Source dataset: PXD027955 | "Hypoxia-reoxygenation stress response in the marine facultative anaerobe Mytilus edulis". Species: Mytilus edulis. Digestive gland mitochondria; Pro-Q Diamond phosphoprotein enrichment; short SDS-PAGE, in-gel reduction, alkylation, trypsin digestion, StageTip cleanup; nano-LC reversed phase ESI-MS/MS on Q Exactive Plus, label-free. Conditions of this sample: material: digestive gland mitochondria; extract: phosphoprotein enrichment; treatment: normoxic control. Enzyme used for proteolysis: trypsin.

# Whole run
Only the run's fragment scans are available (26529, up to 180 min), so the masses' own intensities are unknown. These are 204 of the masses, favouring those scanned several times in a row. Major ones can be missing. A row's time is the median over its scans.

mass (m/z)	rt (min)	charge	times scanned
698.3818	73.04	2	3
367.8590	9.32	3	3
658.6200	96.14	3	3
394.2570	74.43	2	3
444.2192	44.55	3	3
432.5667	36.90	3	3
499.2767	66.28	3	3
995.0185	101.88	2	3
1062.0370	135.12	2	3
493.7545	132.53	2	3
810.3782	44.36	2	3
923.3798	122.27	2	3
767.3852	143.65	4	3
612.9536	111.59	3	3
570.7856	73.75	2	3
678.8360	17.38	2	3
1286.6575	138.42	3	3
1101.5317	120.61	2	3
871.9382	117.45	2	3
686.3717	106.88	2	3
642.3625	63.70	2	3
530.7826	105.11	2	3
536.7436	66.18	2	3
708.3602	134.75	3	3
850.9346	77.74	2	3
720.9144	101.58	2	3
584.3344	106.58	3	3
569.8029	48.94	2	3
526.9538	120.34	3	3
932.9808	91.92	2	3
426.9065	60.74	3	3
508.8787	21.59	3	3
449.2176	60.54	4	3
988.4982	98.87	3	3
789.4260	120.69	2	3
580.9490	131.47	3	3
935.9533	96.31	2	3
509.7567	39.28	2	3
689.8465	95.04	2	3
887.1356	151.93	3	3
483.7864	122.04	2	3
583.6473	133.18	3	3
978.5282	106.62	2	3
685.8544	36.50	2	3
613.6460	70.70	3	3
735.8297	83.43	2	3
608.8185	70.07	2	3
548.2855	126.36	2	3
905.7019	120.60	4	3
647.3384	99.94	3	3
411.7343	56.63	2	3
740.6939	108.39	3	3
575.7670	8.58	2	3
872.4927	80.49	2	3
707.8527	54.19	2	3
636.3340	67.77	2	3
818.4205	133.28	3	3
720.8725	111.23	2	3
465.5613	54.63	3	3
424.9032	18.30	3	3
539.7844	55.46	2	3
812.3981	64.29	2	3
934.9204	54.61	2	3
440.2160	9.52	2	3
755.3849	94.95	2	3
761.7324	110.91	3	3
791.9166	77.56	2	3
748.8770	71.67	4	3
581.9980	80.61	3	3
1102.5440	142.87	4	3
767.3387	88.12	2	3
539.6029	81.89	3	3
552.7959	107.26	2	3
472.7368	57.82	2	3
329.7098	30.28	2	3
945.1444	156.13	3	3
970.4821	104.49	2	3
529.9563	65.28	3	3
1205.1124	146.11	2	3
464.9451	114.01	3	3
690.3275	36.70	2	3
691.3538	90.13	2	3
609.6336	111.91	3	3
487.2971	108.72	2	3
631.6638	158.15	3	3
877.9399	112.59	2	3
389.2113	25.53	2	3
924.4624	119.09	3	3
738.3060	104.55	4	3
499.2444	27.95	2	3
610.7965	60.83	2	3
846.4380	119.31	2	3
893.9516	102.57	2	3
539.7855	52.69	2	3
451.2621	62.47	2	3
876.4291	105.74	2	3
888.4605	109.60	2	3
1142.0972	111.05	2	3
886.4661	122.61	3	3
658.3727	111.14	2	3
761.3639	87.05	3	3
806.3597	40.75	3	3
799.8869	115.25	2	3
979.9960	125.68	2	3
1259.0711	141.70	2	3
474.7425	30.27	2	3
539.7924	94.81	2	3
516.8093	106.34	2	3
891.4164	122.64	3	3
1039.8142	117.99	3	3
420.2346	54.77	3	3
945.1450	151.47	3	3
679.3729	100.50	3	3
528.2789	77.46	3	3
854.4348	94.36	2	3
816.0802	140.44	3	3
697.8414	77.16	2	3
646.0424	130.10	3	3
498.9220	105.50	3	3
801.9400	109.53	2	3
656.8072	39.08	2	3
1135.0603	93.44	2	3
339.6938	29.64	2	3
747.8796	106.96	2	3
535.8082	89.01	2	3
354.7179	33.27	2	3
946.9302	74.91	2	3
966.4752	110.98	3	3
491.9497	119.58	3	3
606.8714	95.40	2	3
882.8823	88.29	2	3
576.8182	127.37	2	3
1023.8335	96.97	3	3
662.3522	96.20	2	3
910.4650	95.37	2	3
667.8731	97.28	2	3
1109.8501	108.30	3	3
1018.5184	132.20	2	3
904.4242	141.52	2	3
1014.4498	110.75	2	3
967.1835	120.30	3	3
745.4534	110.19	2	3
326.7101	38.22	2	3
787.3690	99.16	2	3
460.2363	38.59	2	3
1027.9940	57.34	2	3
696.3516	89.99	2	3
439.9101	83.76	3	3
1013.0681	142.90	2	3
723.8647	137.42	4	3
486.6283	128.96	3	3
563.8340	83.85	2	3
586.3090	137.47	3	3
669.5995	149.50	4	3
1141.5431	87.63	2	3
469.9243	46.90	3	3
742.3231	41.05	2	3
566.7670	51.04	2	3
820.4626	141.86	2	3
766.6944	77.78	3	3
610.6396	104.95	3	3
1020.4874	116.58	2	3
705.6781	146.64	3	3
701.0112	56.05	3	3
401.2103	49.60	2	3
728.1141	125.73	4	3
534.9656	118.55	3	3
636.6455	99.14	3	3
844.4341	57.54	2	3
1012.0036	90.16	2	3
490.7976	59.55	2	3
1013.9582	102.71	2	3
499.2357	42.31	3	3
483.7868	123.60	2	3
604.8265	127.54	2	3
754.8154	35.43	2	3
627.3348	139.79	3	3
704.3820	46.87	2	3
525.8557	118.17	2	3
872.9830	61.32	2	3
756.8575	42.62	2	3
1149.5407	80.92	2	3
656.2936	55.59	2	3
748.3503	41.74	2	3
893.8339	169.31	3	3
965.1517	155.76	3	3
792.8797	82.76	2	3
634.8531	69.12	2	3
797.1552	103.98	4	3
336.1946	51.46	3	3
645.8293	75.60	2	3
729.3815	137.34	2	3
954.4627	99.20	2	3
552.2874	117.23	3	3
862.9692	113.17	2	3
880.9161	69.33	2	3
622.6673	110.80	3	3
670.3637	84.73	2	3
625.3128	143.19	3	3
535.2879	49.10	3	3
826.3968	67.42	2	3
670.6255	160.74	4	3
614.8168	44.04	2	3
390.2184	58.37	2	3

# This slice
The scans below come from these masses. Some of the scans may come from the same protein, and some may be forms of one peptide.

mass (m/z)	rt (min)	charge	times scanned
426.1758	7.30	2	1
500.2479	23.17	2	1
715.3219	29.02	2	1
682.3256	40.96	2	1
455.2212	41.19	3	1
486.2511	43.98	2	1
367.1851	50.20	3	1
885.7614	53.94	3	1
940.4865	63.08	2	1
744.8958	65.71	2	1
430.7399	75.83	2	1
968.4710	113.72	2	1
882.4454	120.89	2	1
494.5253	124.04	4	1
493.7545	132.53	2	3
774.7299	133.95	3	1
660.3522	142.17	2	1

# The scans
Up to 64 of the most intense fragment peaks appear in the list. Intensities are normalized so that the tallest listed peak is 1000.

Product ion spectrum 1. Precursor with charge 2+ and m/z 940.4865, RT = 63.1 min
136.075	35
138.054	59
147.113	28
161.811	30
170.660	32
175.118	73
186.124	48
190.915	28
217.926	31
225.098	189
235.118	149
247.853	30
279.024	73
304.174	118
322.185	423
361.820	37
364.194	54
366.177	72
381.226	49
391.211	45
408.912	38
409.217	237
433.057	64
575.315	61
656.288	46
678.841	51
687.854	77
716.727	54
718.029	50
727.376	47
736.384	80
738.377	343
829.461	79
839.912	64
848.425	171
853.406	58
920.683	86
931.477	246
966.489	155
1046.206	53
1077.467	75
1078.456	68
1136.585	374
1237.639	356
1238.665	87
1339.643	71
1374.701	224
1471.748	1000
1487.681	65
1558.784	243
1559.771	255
Fragment annotation: 136.075 = immonium Y, 175.118 = y1, 225.098 = internal HS, 235.118 = internal PH, 304.174 = b3-18, 322.185 = b3, 381.226 = a4, 391.211 = b4-18, 409.217 = b4, 575.315 = y5, 678.841 = y12-18^2, 687.854 = y12^2, 727.376 = y13-18^2, 736.384 = y13^2, 738.377 = y6, 839.912 = y15-17^2, 848.425 = y15^2, 853.406 = y7, 931.477 = parent-18^2, 966.489 = y8, 1136.585 = y10, 1237.639 = y11, 1374.701 = y12, 1471.748 = y13, 1558.784 = y14
ID: AIHSPHTGIIDYAEVTR
Confidence: high
Close rivals: -
From: L-2-hydroxyglutarate dehydrogenase, mitochondrial (MEDL_41068, A0A8S3TBA5)

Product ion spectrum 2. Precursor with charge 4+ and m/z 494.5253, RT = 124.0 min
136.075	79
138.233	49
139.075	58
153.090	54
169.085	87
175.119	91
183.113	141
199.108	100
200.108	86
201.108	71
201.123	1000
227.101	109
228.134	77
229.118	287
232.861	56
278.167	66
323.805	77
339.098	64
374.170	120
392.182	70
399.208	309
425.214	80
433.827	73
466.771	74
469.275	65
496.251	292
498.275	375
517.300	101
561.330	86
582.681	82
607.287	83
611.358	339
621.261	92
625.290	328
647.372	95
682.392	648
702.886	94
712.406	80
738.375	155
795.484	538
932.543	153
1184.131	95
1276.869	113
Fragment annotation: 175.119 = y1, 199.108 = internal PE-28, 200.108 = y3^2, 201.123 = a2, 227.101 = internal PE, 228.134 = y6^3, 229.118 = b2, 374.170 = internal PEF, 399.208 = y3, 466.771 = y8^2, 498.275 = y4, 517.300 = y9^2, 611.358 = y5, 647.372 = y11^2, 682.392 = y6, 702.886 = y12-18^2, 795.484 = y7, 932.543 = y8
ID: DLINPEFLTHLALVHSR
Confidence: high
Close rivals: -
From: glutamate synthase (ferredoxin) (MEDL_12458, A0A8S3QPV7)

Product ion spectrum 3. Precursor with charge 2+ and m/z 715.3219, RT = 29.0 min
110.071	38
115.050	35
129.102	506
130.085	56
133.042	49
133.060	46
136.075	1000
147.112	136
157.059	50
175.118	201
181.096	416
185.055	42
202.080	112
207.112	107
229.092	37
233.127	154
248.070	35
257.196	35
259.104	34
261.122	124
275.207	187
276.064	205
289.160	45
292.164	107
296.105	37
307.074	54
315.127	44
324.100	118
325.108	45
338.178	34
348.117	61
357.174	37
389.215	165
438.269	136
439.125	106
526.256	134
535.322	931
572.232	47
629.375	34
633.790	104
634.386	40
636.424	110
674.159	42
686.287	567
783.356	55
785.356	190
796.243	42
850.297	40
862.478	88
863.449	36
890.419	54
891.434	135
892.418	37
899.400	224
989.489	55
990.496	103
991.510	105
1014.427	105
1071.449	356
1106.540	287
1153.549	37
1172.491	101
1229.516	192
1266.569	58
Fragment annotation: 129.102 = y1-18, 130.085 = y1-17, 133.042 = immonium C(cam), 136.075 = immonium Y, 147.112 = y1, 257.196 = y2-18, 275.207 = y2, 296.105 = a2, 324.100 = b2, 389.215 = internal PYK, 438.269 = y3, 439.125 = b3, 535.322 = y4, 633.790 = y10^2, 634.386 = y5, 796.243 = b6, 862.478 = y7, 991.510 = y8, 1106.540 = y9, 1266.569 = y10
ID: YC(+57.02)DENNVPYKK
Confidence: high
Close rivals: -
From: L-2-hydroxyglutarate dehydrogenase, mitochondrial (MEDL_41068, A0A8S3TBA5)
Probably mixed in: SNGTGDNVC(+57.02)STYR (2+, m/z 715.80): 175.118 = y1, 202.080 = b2, 259.104 = b3, 338.178 = y2, 526.256 = y4, 686.287 = y5, 785.356 = y6, 899.400 = y7, 1014.427 = y8, 1071.449 = y9, 1172.491 = y10, 1229.516 = y11

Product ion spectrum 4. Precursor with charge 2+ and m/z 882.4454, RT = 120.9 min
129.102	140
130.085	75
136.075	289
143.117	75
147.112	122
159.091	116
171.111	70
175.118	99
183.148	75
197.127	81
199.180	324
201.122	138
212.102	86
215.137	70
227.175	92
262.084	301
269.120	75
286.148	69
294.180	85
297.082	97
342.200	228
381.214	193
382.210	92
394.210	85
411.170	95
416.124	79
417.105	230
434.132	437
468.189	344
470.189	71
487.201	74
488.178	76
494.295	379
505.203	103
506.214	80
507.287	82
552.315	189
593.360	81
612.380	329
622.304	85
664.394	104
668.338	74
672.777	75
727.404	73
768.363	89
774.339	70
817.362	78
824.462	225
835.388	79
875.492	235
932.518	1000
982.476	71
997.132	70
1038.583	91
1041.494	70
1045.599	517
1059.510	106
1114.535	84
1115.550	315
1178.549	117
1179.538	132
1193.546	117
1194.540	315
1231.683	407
Fragment annotation: 129.102 = y1-18, 130.085 = y1-17, 143.117 = internal LG-28, 147.112 = y1, 159.091 = immonium W, 171.111 = internal LG, 201.122 = internal LS, 212.102 = internal PN, 262.084 = b2, 294.180 = y2, 381.214 = y3, 382.210 = internal LGPN, 416.124 = b4-18, 417.105 = b4-17, 434.132 = b4, 494.295 = y4, 593.360 = y5, 664.394 = y6, 768.363 = b7-64, 875.492 = y8, 932.518 = y9, 1045.599 = y10, 1231.683 = y11
ID: M(+15.99)NGDVWLGPNAVLSFK
Confidence: high
Close rivals: -
From: L-2-hydroxyglutarate dehydrogenase, mitochondrial (MEDL_41068, A0A8S3TBA5)

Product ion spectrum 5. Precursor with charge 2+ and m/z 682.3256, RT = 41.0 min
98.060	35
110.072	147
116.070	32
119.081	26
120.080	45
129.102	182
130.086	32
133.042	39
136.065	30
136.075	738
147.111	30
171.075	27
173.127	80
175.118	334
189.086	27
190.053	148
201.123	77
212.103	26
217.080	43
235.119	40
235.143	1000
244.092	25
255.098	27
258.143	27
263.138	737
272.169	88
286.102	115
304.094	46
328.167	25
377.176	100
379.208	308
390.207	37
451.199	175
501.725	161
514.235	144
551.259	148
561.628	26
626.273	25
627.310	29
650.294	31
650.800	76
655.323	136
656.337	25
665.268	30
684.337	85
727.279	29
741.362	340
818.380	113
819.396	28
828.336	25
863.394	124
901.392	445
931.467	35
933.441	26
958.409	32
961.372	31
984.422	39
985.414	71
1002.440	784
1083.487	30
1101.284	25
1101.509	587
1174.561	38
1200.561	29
Fragment annotation: 110.072 = immonium H, 133.042 = immonium C(cam), 136.075 = immonium Y, 173.127 = internal VT-28, 175.118 = y1, 201.123 = internal VT, 235.143 = a2, 263.138 = b2, 377.176 = y3, 451.199 = y8^2, 501.725 = y9^2, 514.235 = y4, 551.259 = y10^2, 684.337 = y6, 741.362 = y7, 901.392 = y8, 984.422 = y9-18, 985.414 = y9-17, 1002.440 = y9, 1083.487 = y10-18, 1101.509 = y10
ID: YVVTC(+57.02)GGLHSDR
Confidence: high
Close rivals: -
From: L-2-hydroxyglutarate dehydrogenase, mitochondrial (MEDL_41068, A0A8S3TBA5)

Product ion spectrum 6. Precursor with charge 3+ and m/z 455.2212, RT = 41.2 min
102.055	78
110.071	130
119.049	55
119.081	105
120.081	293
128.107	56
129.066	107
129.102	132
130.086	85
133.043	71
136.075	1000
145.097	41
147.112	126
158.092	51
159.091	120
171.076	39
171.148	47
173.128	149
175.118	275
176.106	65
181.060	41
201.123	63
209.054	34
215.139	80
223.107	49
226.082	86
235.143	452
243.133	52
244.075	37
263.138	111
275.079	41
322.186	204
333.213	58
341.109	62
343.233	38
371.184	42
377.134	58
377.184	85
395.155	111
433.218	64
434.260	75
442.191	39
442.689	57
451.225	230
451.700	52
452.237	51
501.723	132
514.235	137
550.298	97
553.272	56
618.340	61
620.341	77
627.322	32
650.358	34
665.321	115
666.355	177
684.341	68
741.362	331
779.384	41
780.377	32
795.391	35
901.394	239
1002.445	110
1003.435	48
The same neutral mass as scan 5, at another charge and at about the same time. Recurring here: scan 5's b2, y1, y4, y6, y7, y8, y9 and y9^2.
Fragment annotation: 110.071 = immonium H, 133.043 = immonium C(cam), 136.075 = immonium Y, 158.092 = y1-17, 173.128 = internal VT-28, 175.118 = y1, 201.123 = internal VT, 235.143 = a2, 263.138 = b2, 275.079 = internal C(+57.02)GG, 371.184 = y7^2, 442.191 = y8-18^2, 442.689 = y8-17^2, 501.723 = y9^2, 514.235 = y4, 627.322 = y5, 684.341 = y6, 741.362 = y7, 901.394 = y8, 1002.445 = y9
ID: YVVTC(+57.02)GGLHSDR
Confidence: high
Close rivals: -
From: L-2-hydroxyglutarate dehydrogenase, mitochondrial (MEDL_41068, A0A8S3TBA5)

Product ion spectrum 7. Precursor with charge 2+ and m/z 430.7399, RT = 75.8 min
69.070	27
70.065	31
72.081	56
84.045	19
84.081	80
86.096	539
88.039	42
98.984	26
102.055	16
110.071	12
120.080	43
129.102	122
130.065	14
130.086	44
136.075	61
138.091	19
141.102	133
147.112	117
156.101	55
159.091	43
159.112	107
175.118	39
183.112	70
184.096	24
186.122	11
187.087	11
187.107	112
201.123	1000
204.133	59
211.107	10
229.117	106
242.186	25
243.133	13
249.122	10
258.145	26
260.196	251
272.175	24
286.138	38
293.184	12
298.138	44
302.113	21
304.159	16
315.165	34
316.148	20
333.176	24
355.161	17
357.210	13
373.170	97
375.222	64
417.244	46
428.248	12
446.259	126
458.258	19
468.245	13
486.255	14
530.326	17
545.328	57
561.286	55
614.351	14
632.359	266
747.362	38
Fragment annotation: 72.081 = immonium V, 84.081 = immonium K-17, 86.096 = immonium L/I, 88.039 = a1, 129.102 = y1-18, 130.086 = y1-17, 147.112 = y1, 159.112 = internal SV-28, 187.107 = internal SV, 201.123 = a2, 211.107 = b2-18, 229.117 = b2, 242.186 = y2-18, 258.145 = internal SVA, 260.196 = y2, 286.138 = internal VAD, 298.138 = b3-18, 316.148 = b3, 357.210 = y3-18, 373.170 = internal SVAD, 375.222 = y3, 428.248 = y4-18, 446.259 = y4, 458.258 = a5, 468.245 = b5-18, 486.255 = b5, 545.328 = y5, 614.351 = y6-18, 632.359 = y6
ID: DLSVADLK
Confidence: fairly high
Close rivals: -

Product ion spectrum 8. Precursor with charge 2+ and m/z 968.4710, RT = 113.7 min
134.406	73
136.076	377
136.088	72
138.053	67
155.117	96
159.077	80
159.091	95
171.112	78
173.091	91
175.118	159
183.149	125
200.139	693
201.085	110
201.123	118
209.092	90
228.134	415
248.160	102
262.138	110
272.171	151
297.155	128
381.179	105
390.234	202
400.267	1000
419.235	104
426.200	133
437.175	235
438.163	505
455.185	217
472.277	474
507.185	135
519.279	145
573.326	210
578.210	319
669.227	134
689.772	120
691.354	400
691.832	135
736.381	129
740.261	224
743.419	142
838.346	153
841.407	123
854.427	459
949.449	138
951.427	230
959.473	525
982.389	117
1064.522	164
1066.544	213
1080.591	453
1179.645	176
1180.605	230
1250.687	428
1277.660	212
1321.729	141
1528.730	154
Fragment annotation: 136.076 = immonium Y, 171.112 = internal AV, 173.091 = internal TA, 201.085 = internal AE, 209.092 = b2-17, 248.160 = y2, 390.234 = y4, 437.175 = b4-18, 438.163 = b4-17, 455.185 = b4, 519.279 = y5, 669.227 = b6-17, 691.354 = y7, 740.261 = b7-17, 838.346 = b8-18, 854.427 = y8, 951.427 = b9-18, 959.473 = parent-18^2, 1064.522 = b10-18, 1080.591 = y10, 1179.645 = y11, 1250.687 = y12, 1321.729 = y13, 1528.730 = b14-18
ID: QPNDC(+57.02)AAVILYTAEAATK
Confidence: fairly high
Close rivals: -
From: Isovaleryl-CoA dehydrogenase, mitochondrial (MEDL_60500, A0A8S3V1L6)

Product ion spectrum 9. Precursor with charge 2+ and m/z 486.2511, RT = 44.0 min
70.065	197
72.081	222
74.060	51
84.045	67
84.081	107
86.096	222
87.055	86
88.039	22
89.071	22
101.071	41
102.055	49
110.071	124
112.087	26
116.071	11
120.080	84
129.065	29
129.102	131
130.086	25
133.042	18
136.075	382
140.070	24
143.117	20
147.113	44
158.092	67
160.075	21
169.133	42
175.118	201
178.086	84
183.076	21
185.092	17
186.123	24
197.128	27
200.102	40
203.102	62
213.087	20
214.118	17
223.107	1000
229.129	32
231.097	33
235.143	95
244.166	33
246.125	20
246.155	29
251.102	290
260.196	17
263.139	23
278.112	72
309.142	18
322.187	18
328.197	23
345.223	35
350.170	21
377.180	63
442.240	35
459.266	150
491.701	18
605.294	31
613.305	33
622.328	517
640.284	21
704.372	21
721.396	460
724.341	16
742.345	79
Fragment annotation: 72.081 = immonium V, 87.055 = immonium N, 112.087 = immonium R-17, 136.075 = immonium Y, 158.092 = y1-17, 175.118 = y1, 186.123 = internal NV-28, 214.118 = internal NV, 223.107 = a2, 229.129 = y2-17, 235.143 = internal YV-28, 246.155 = y2, 251.102 = b2, 263.139 = internal YV, 278.112 = internal YN, 328.197 = y3-17, 345.223 = y3, 350.170 = b3, 377.180 = internal VYN, 442.240 = y4-17, 459.266 = y4, 622.328 = y5, 704.372 = y6-17, 721.396 = y6
ID: SYVYNVAR
Confidence: high
Close rivals: -
From: Isovaleryl-CoA dehydrogenase, mitochondrial (MEDL_60500, A0A8S3V1L6)

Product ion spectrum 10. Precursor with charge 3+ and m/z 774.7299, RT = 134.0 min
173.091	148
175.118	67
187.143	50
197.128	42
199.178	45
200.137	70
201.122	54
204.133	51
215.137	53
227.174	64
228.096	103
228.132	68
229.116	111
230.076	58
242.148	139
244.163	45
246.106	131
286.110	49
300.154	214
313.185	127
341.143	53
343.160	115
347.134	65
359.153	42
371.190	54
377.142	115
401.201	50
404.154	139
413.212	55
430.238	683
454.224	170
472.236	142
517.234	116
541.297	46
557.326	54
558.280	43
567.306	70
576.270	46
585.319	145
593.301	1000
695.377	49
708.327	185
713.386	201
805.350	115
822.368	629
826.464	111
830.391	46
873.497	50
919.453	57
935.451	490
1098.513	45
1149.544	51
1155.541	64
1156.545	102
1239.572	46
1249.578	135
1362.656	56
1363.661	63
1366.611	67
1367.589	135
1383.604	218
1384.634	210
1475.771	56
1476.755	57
Fragment annotation: 173.091 = b2, 175.118 = y1, 199.178 = internal IL-28, 200.137 = internal IN-28, 201.122 = internal LD-28, 227.174 = internal IL, 228.132 = internal IN, 229.116 = internal LD, 230.076 = internal ND, 242.148 = internal IQ, 286.110 = internal GGNG, 300.154 = internal ALD, 313.185 = internal AIQ, 343.160 = internal IND, 371.190 = internal ALDA, 401.201 = b4, 413.212 = y4-17, 430.238 = y4, 454.224 = b5-18, 472.236 = b5, 557.326 = a6, 567.306 = b6-18, 576.270 = y5-17, 585.319 = b6, 593.301 = y5, 708.327 = y6, 805.350 = y7-17, 822.368 = y7, 826.464 = b8, 935.451 = y8, 1098.513 = y9, 1155.541 = y10
ID: TALDAIQILGGNGYINDYPTGR
Confidence: high
Close rivals: -
From: Isovaleryl-CoA dehydrogenase, mitochondrial (MEDL_60500, A0A8S3V1L6)

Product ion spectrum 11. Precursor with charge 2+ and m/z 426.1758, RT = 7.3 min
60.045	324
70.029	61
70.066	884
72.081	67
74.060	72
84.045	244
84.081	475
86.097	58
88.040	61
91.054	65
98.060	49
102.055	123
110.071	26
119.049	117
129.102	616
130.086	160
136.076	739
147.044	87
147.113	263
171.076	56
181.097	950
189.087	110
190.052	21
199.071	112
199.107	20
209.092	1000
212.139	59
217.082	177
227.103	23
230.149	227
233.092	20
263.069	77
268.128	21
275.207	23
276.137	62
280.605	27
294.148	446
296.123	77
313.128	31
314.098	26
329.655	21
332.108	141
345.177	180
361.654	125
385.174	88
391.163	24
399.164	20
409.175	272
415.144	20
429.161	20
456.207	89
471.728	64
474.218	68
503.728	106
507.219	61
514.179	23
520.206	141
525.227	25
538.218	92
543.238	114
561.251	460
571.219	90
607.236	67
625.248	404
Fragment annotation: 60.045 = immonium S, 70.066 = immonium P, 84.045 = immonium E-18, 84.081 = immonium K-17, 88.040 = immonium D, 102.055 = a1, 129.102 = y1-18, 130.086 = y1-17, 147.113 = y1, 199.107 = a2, 209.092 = b2-18, 227.103 = b2, 230.149 = y2-64, 276.137 = y2-18, 294.148 = y2, 296.123 = b3-18, 313.128 = y5^2, 314.098 = internal SED-18, 329.655 = y6-64^2, 332.108 = internal SED, 345.177 = y3-64, 361.654 = y6^2, 391.163 = y3-18, 409.175 = y3, 429.161 = internal PSED, 474.218 = y4-64, 520.206 = y4-18, 538.218 = y4, 561.251 = y5-64, 607.236 = y5-18, 625.248 = y5
ID: EPSEDM(+15.99)K
Confidence: high
Close rivals: -
From: THD domain-containing protein (MEDL_58070, A0A8S3UIX5)

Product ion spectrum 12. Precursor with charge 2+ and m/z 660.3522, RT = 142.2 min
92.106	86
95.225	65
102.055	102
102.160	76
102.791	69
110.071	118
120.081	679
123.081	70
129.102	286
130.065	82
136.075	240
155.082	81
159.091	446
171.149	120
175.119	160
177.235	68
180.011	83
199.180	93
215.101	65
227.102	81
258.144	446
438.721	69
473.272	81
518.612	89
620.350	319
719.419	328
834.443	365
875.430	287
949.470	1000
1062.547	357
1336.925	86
Fragment annotation: 120.081 = immonium F, 175.119 = y1, 215.101 = internal DV, 258.144 = b3, 620.350 = y5, 719.419 = y6, 834.443 = y7, 949.470 = y8, 1062.547 = y9
ID: SGLIDDVFNLAR
Confidence: high
Close rivals: -
From: ENPEP (MEDL_47769, A0A8S3TXT3)

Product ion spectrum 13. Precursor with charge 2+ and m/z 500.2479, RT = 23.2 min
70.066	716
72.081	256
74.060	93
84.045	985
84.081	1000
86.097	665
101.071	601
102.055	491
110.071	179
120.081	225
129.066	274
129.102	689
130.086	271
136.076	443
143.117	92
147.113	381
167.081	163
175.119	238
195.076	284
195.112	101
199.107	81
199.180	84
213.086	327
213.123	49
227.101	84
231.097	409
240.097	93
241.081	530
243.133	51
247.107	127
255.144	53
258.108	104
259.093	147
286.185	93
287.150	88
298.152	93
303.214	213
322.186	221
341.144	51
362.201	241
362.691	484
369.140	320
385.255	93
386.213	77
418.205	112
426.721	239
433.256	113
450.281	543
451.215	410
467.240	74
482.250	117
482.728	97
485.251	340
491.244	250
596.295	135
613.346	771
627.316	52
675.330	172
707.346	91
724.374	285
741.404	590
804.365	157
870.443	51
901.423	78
Fragment annotation: 84.045 = immonium E-18, 84.081 = immonium K-17, 101.071 = immonium Q, 102.055 = a1, 120.081 = immonium F, 136.076 = immonium Y, 175.119 = y1, 231.097 = a2, 241.081 = b2-18, 259.093 = b2, 286.185 = y2-17, 303.214 = y2, 362.691 = y5-17^2, 369.140 = b3-18, 426.721 = y6-18^2, 433.256 = y3-17, 450.281 = y3, 491.244 = parent-18^2, 613.346 = y4, 724.374 = y5-17, 741.404 = y5, 870.443 = y6
ID: EEQYFKR
Confidence: high
Close rivals: -
From: Ig-like domain-containing protein (MEDL_24569, A0A8S3RWF3)

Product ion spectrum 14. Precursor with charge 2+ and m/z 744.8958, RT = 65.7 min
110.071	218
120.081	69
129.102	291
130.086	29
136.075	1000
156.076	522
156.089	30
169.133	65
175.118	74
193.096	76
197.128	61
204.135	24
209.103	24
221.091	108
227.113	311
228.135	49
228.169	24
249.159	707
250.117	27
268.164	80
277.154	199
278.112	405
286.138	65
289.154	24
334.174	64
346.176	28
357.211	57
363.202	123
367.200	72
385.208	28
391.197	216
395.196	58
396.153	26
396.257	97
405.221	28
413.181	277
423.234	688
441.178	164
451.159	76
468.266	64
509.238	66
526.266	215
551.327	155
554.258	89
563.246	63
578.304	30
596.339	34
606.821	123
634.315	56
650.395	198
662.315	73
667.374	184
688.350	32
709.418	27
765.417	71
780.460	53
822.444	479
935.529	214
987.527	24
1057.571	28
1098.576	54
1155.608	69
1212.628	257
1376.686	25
Fragment annotation: 110.071 = immonium H, 136.075 = immonium Y, 156.076 = y1, 169.133 = internal PV-28, 193.096 = internal YG-28, 197.128 = internal PV, 209.103 = y2-18, 221.091 = internal YG, 227.113 = y2, 228.169 = internal VK, 249.159 = a2, 268.164 = internal PVA, 277.154 = b2, 278.112 = internal YGG, 286.138 = internal IGD, 334.174 = b3, 363.202 = a4, 385.208 = internal IGDV, 391.197 = b4, 396.257 = internal KPVA, 405.221 = y4-18, 423.234 = y4, 441.178 = internal YGGY, 468.266 = y9^2, 526.266 = a5, 551.327 = y5, 554.258 = b5, 578.304 = y11^2, 606.821 = y12^2, 650.395 = y6, 688.350 = y13^2, 765.417 = y7, 822.444 = y8, 935.529 = y9, 1098.576 = y10, 1155.608 = y11, 1212.628 = y12
ID: IYGGYIGDVKPVAH
Confidence: high
Close rivals: -
From: THD domain-containing protein (MEDL_58070, A0A8S3UIX5)

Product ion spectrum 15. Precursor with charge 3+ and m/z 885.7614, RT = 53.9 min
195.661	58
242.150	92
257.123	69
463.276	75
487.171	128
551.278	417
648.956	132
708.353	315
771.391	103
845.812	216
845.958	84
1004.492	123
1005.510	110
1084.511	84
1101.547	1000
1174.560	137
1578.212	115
Fragment annotation: 242.150 = b2, 257.123 = internal QQ, 551.278 = y10^2, 708.353 = y6, 1004.492 = y9, 1084.511 = y10-17, 1101.547 = y10
ID: LQAEEDAQAAQQAAQPPAQPHGNQR with an M+1 precursor
Confidence: low
Close rivals: -
From: Ubiquitin carboxyl-terminal hydrolase (MEDL_13275, A0A8S3QPE1), if the peptide is right

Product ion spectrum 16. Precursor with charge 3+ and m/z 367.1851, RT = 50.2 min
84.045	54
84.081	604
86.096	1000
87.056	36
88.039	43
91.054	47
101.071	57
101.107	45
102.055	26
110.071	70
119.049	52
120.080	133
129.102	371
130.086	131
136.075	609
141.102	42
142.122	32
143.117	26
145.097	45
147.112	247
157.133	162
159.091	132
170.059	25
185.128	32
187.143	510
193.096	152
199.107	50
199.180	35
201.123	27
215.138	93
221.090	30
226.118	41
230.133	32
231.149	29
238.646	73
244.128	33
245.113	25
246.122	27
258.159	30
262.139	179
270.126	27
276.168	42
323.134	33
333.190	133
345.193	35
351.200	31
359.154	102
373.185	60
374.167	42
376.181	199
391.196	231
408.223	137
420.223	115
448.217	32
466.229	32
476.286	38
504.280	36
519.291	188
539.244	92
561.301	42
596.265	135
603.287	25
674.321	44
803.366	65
Fragment annotation: 84.081 = immonium K-17, 86.096 = immonium L/I, 87.056 = immonium N, 88.039 = immonium D, 101.107 = a1, 120.080 = immonium F, 129.102 = y1-18, 130.086 = y1-17, 136.075 = immonium Y, 147.112 = y1, 193.096 = internal GY-28, 221.090 = internal GY, 244.128 = y2-18, 245.113 = y2-17, 258.159 = b2-18, 262.139 = y2, 270.126 = y4^2, 276.168 = b2, 359.154 = y3-17, 373.185 = b3-18, 374.167 = b3-17, 376.181 = y3, 391.196 = b3, 448.217 = internal IGYN, 476.286 = a4, 504.280 = b4, 539.244 = y4, 561.301 = b5, 596.265 = y5
ID: KFDIGYNDK
Confidence: high
Close rivals: -
From: Transmembrane 9 superfamily member (MEDL_48624, A0A8S3TRA1)

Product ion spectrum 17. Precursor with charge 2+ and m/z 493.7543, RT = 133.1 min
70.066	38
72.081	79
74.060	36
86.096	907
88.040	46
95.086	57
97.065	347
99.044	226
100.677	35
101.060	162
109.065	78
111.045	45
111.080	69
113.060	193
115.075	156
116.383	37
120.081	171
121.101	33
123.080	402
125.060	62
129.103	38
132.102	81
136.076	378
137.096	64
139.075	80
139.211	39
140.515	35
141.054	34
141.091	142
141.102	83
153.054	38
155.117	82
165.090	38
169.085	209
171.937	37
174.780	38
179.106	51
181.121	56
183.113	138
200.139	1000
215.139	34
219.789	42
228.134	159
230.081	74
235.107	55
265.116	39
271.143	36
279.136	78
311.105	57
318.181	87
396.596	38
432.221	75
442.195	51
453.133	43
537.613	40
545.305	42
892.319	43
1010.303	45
Fragment annotation: 86.096 = immonium L/I, 120.081 = immonium F, 132.102 = y1, 136.076 = immonium Y, 200.139 = a2, 215.139 = y2-64, 228.134 = b2, 279.136 = y2, 311.105 = internal YM(+15.99), 318.181 = internal IFG, 432.221 = b4, 442.195 = y3, 545.305 = b5
ID: NIFGIYM(+15.99)I
Confidence: high
Close rivals: -
From: THD domain-containing protein (MEDL_58070, A0A8S3UIX5)

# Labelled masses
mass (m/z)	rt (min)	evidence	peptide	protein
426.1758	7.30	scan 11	EPSEDM(+15.99)K	THD domain-containing protein (A0A8S3UIX5)
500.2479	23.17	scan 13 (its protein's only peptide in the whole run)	EEQYFKR	Ig-like domain-containing protein (A0A8S3RWF3) (rests on one peptide)
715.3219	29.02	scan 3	YC(+57.02)DENNVPYKK	L-2-hydroxyglutarate dehydrogenase, mitochondrial (A0A8S3TBA5)
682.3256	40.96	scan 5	YVVTC(+57.02)GGLHSDR	L-2-hydroxyglutarate dehydrogenase, mitochondrial (A0A8S3TBA5)
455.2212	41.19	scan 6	YVVTC(+57.02)GGLHSDR	L-2-hydroxyglutarate dehydrogenase, mitochondrial (A0A8S3TBA5)
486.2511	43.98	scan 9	SYVYNVAR	Isovaleryl-CoA dehydrogenase, mitochondrial (A0A8S3V1L6)
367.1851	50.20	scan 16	KFDIGYNDK	Transmembrane 9 superfamily member (A0A8S3TRA1)
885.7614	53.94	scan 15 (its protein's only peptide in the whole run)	LQAEEDAQAAQQAAQPPAQPHGNQR with an M+1 precursor (uncertain)	Ubiquitin carboxyl-terminal hydrolase (A0A8S3QPE1), if the peptide is right (rests on one peptide)
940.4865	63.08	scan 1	AIHSPHTGIIDYAEVTR	L-2-hydroxyglutarate dehydrogenase, mitochondrial (A0A8S3TBA5)
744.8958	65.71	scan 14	IYGGYIGDVKPVAH	THD domain-containing protein (A0A8S3UIX5)
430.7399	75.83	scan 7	DLSVADLK	-
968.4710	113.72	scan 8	QPNDC(+57.02)AAVILYTAEAATK	Isovaleryl-CoA dehydrogenase, mitochondrial (A0A8S3V1L6)
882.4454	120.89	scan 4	M(+15.99)NGDVWLGPNAVLSFK	L-2-hydroxyglutarate dehydrogenase, mitochondrial (A0A8S3TBA5)
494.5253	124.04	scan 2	DLINPEFLTHLALVHSR	glutamate synthase (ferredoxin) (A0A8S3QPV7)
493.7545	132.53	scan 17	NIFGIYM(+15.99)I	THD domain-containing protein (A0A8S3UIX5)
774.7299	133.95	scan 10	TALDAIQILGGNGYINDYPTGR	Isovaleryl-CoA dehydrogenase, mitochondrial (A0A8S3V1L6)
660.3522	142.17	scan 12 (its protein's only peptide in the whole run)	SGLIDDVFNLAR	ENPEP (A0A8S3TXT3) (rests on one peptide)

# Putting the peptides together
- Scans 1, 3, 4, 5 and 6: 4 peptides of L-2-hydroxyglutarate dehydrogenase, mitochondrial (MEDL_41068, A0A8S3TBA5). These scans cover residues 63-73, 124-140, 193-204 and 258-273 of its 569 residues.
- Scans 8, 9 and 10: 3 peptides of Isovaleryl-CoA dehydrogenase, mitochondrial (MEDL_60500, A0A8S3V1L6). These scans cover residues 360-367 and 375-414 of its 433 residues.
- Scans 11, 14 and 17: 3 peptides of THD domain-containing protein (MEDL_58070, A0A8S3UIX5). These scans cover residues 64-77, 84-90 and 220-227 of its 227 residues.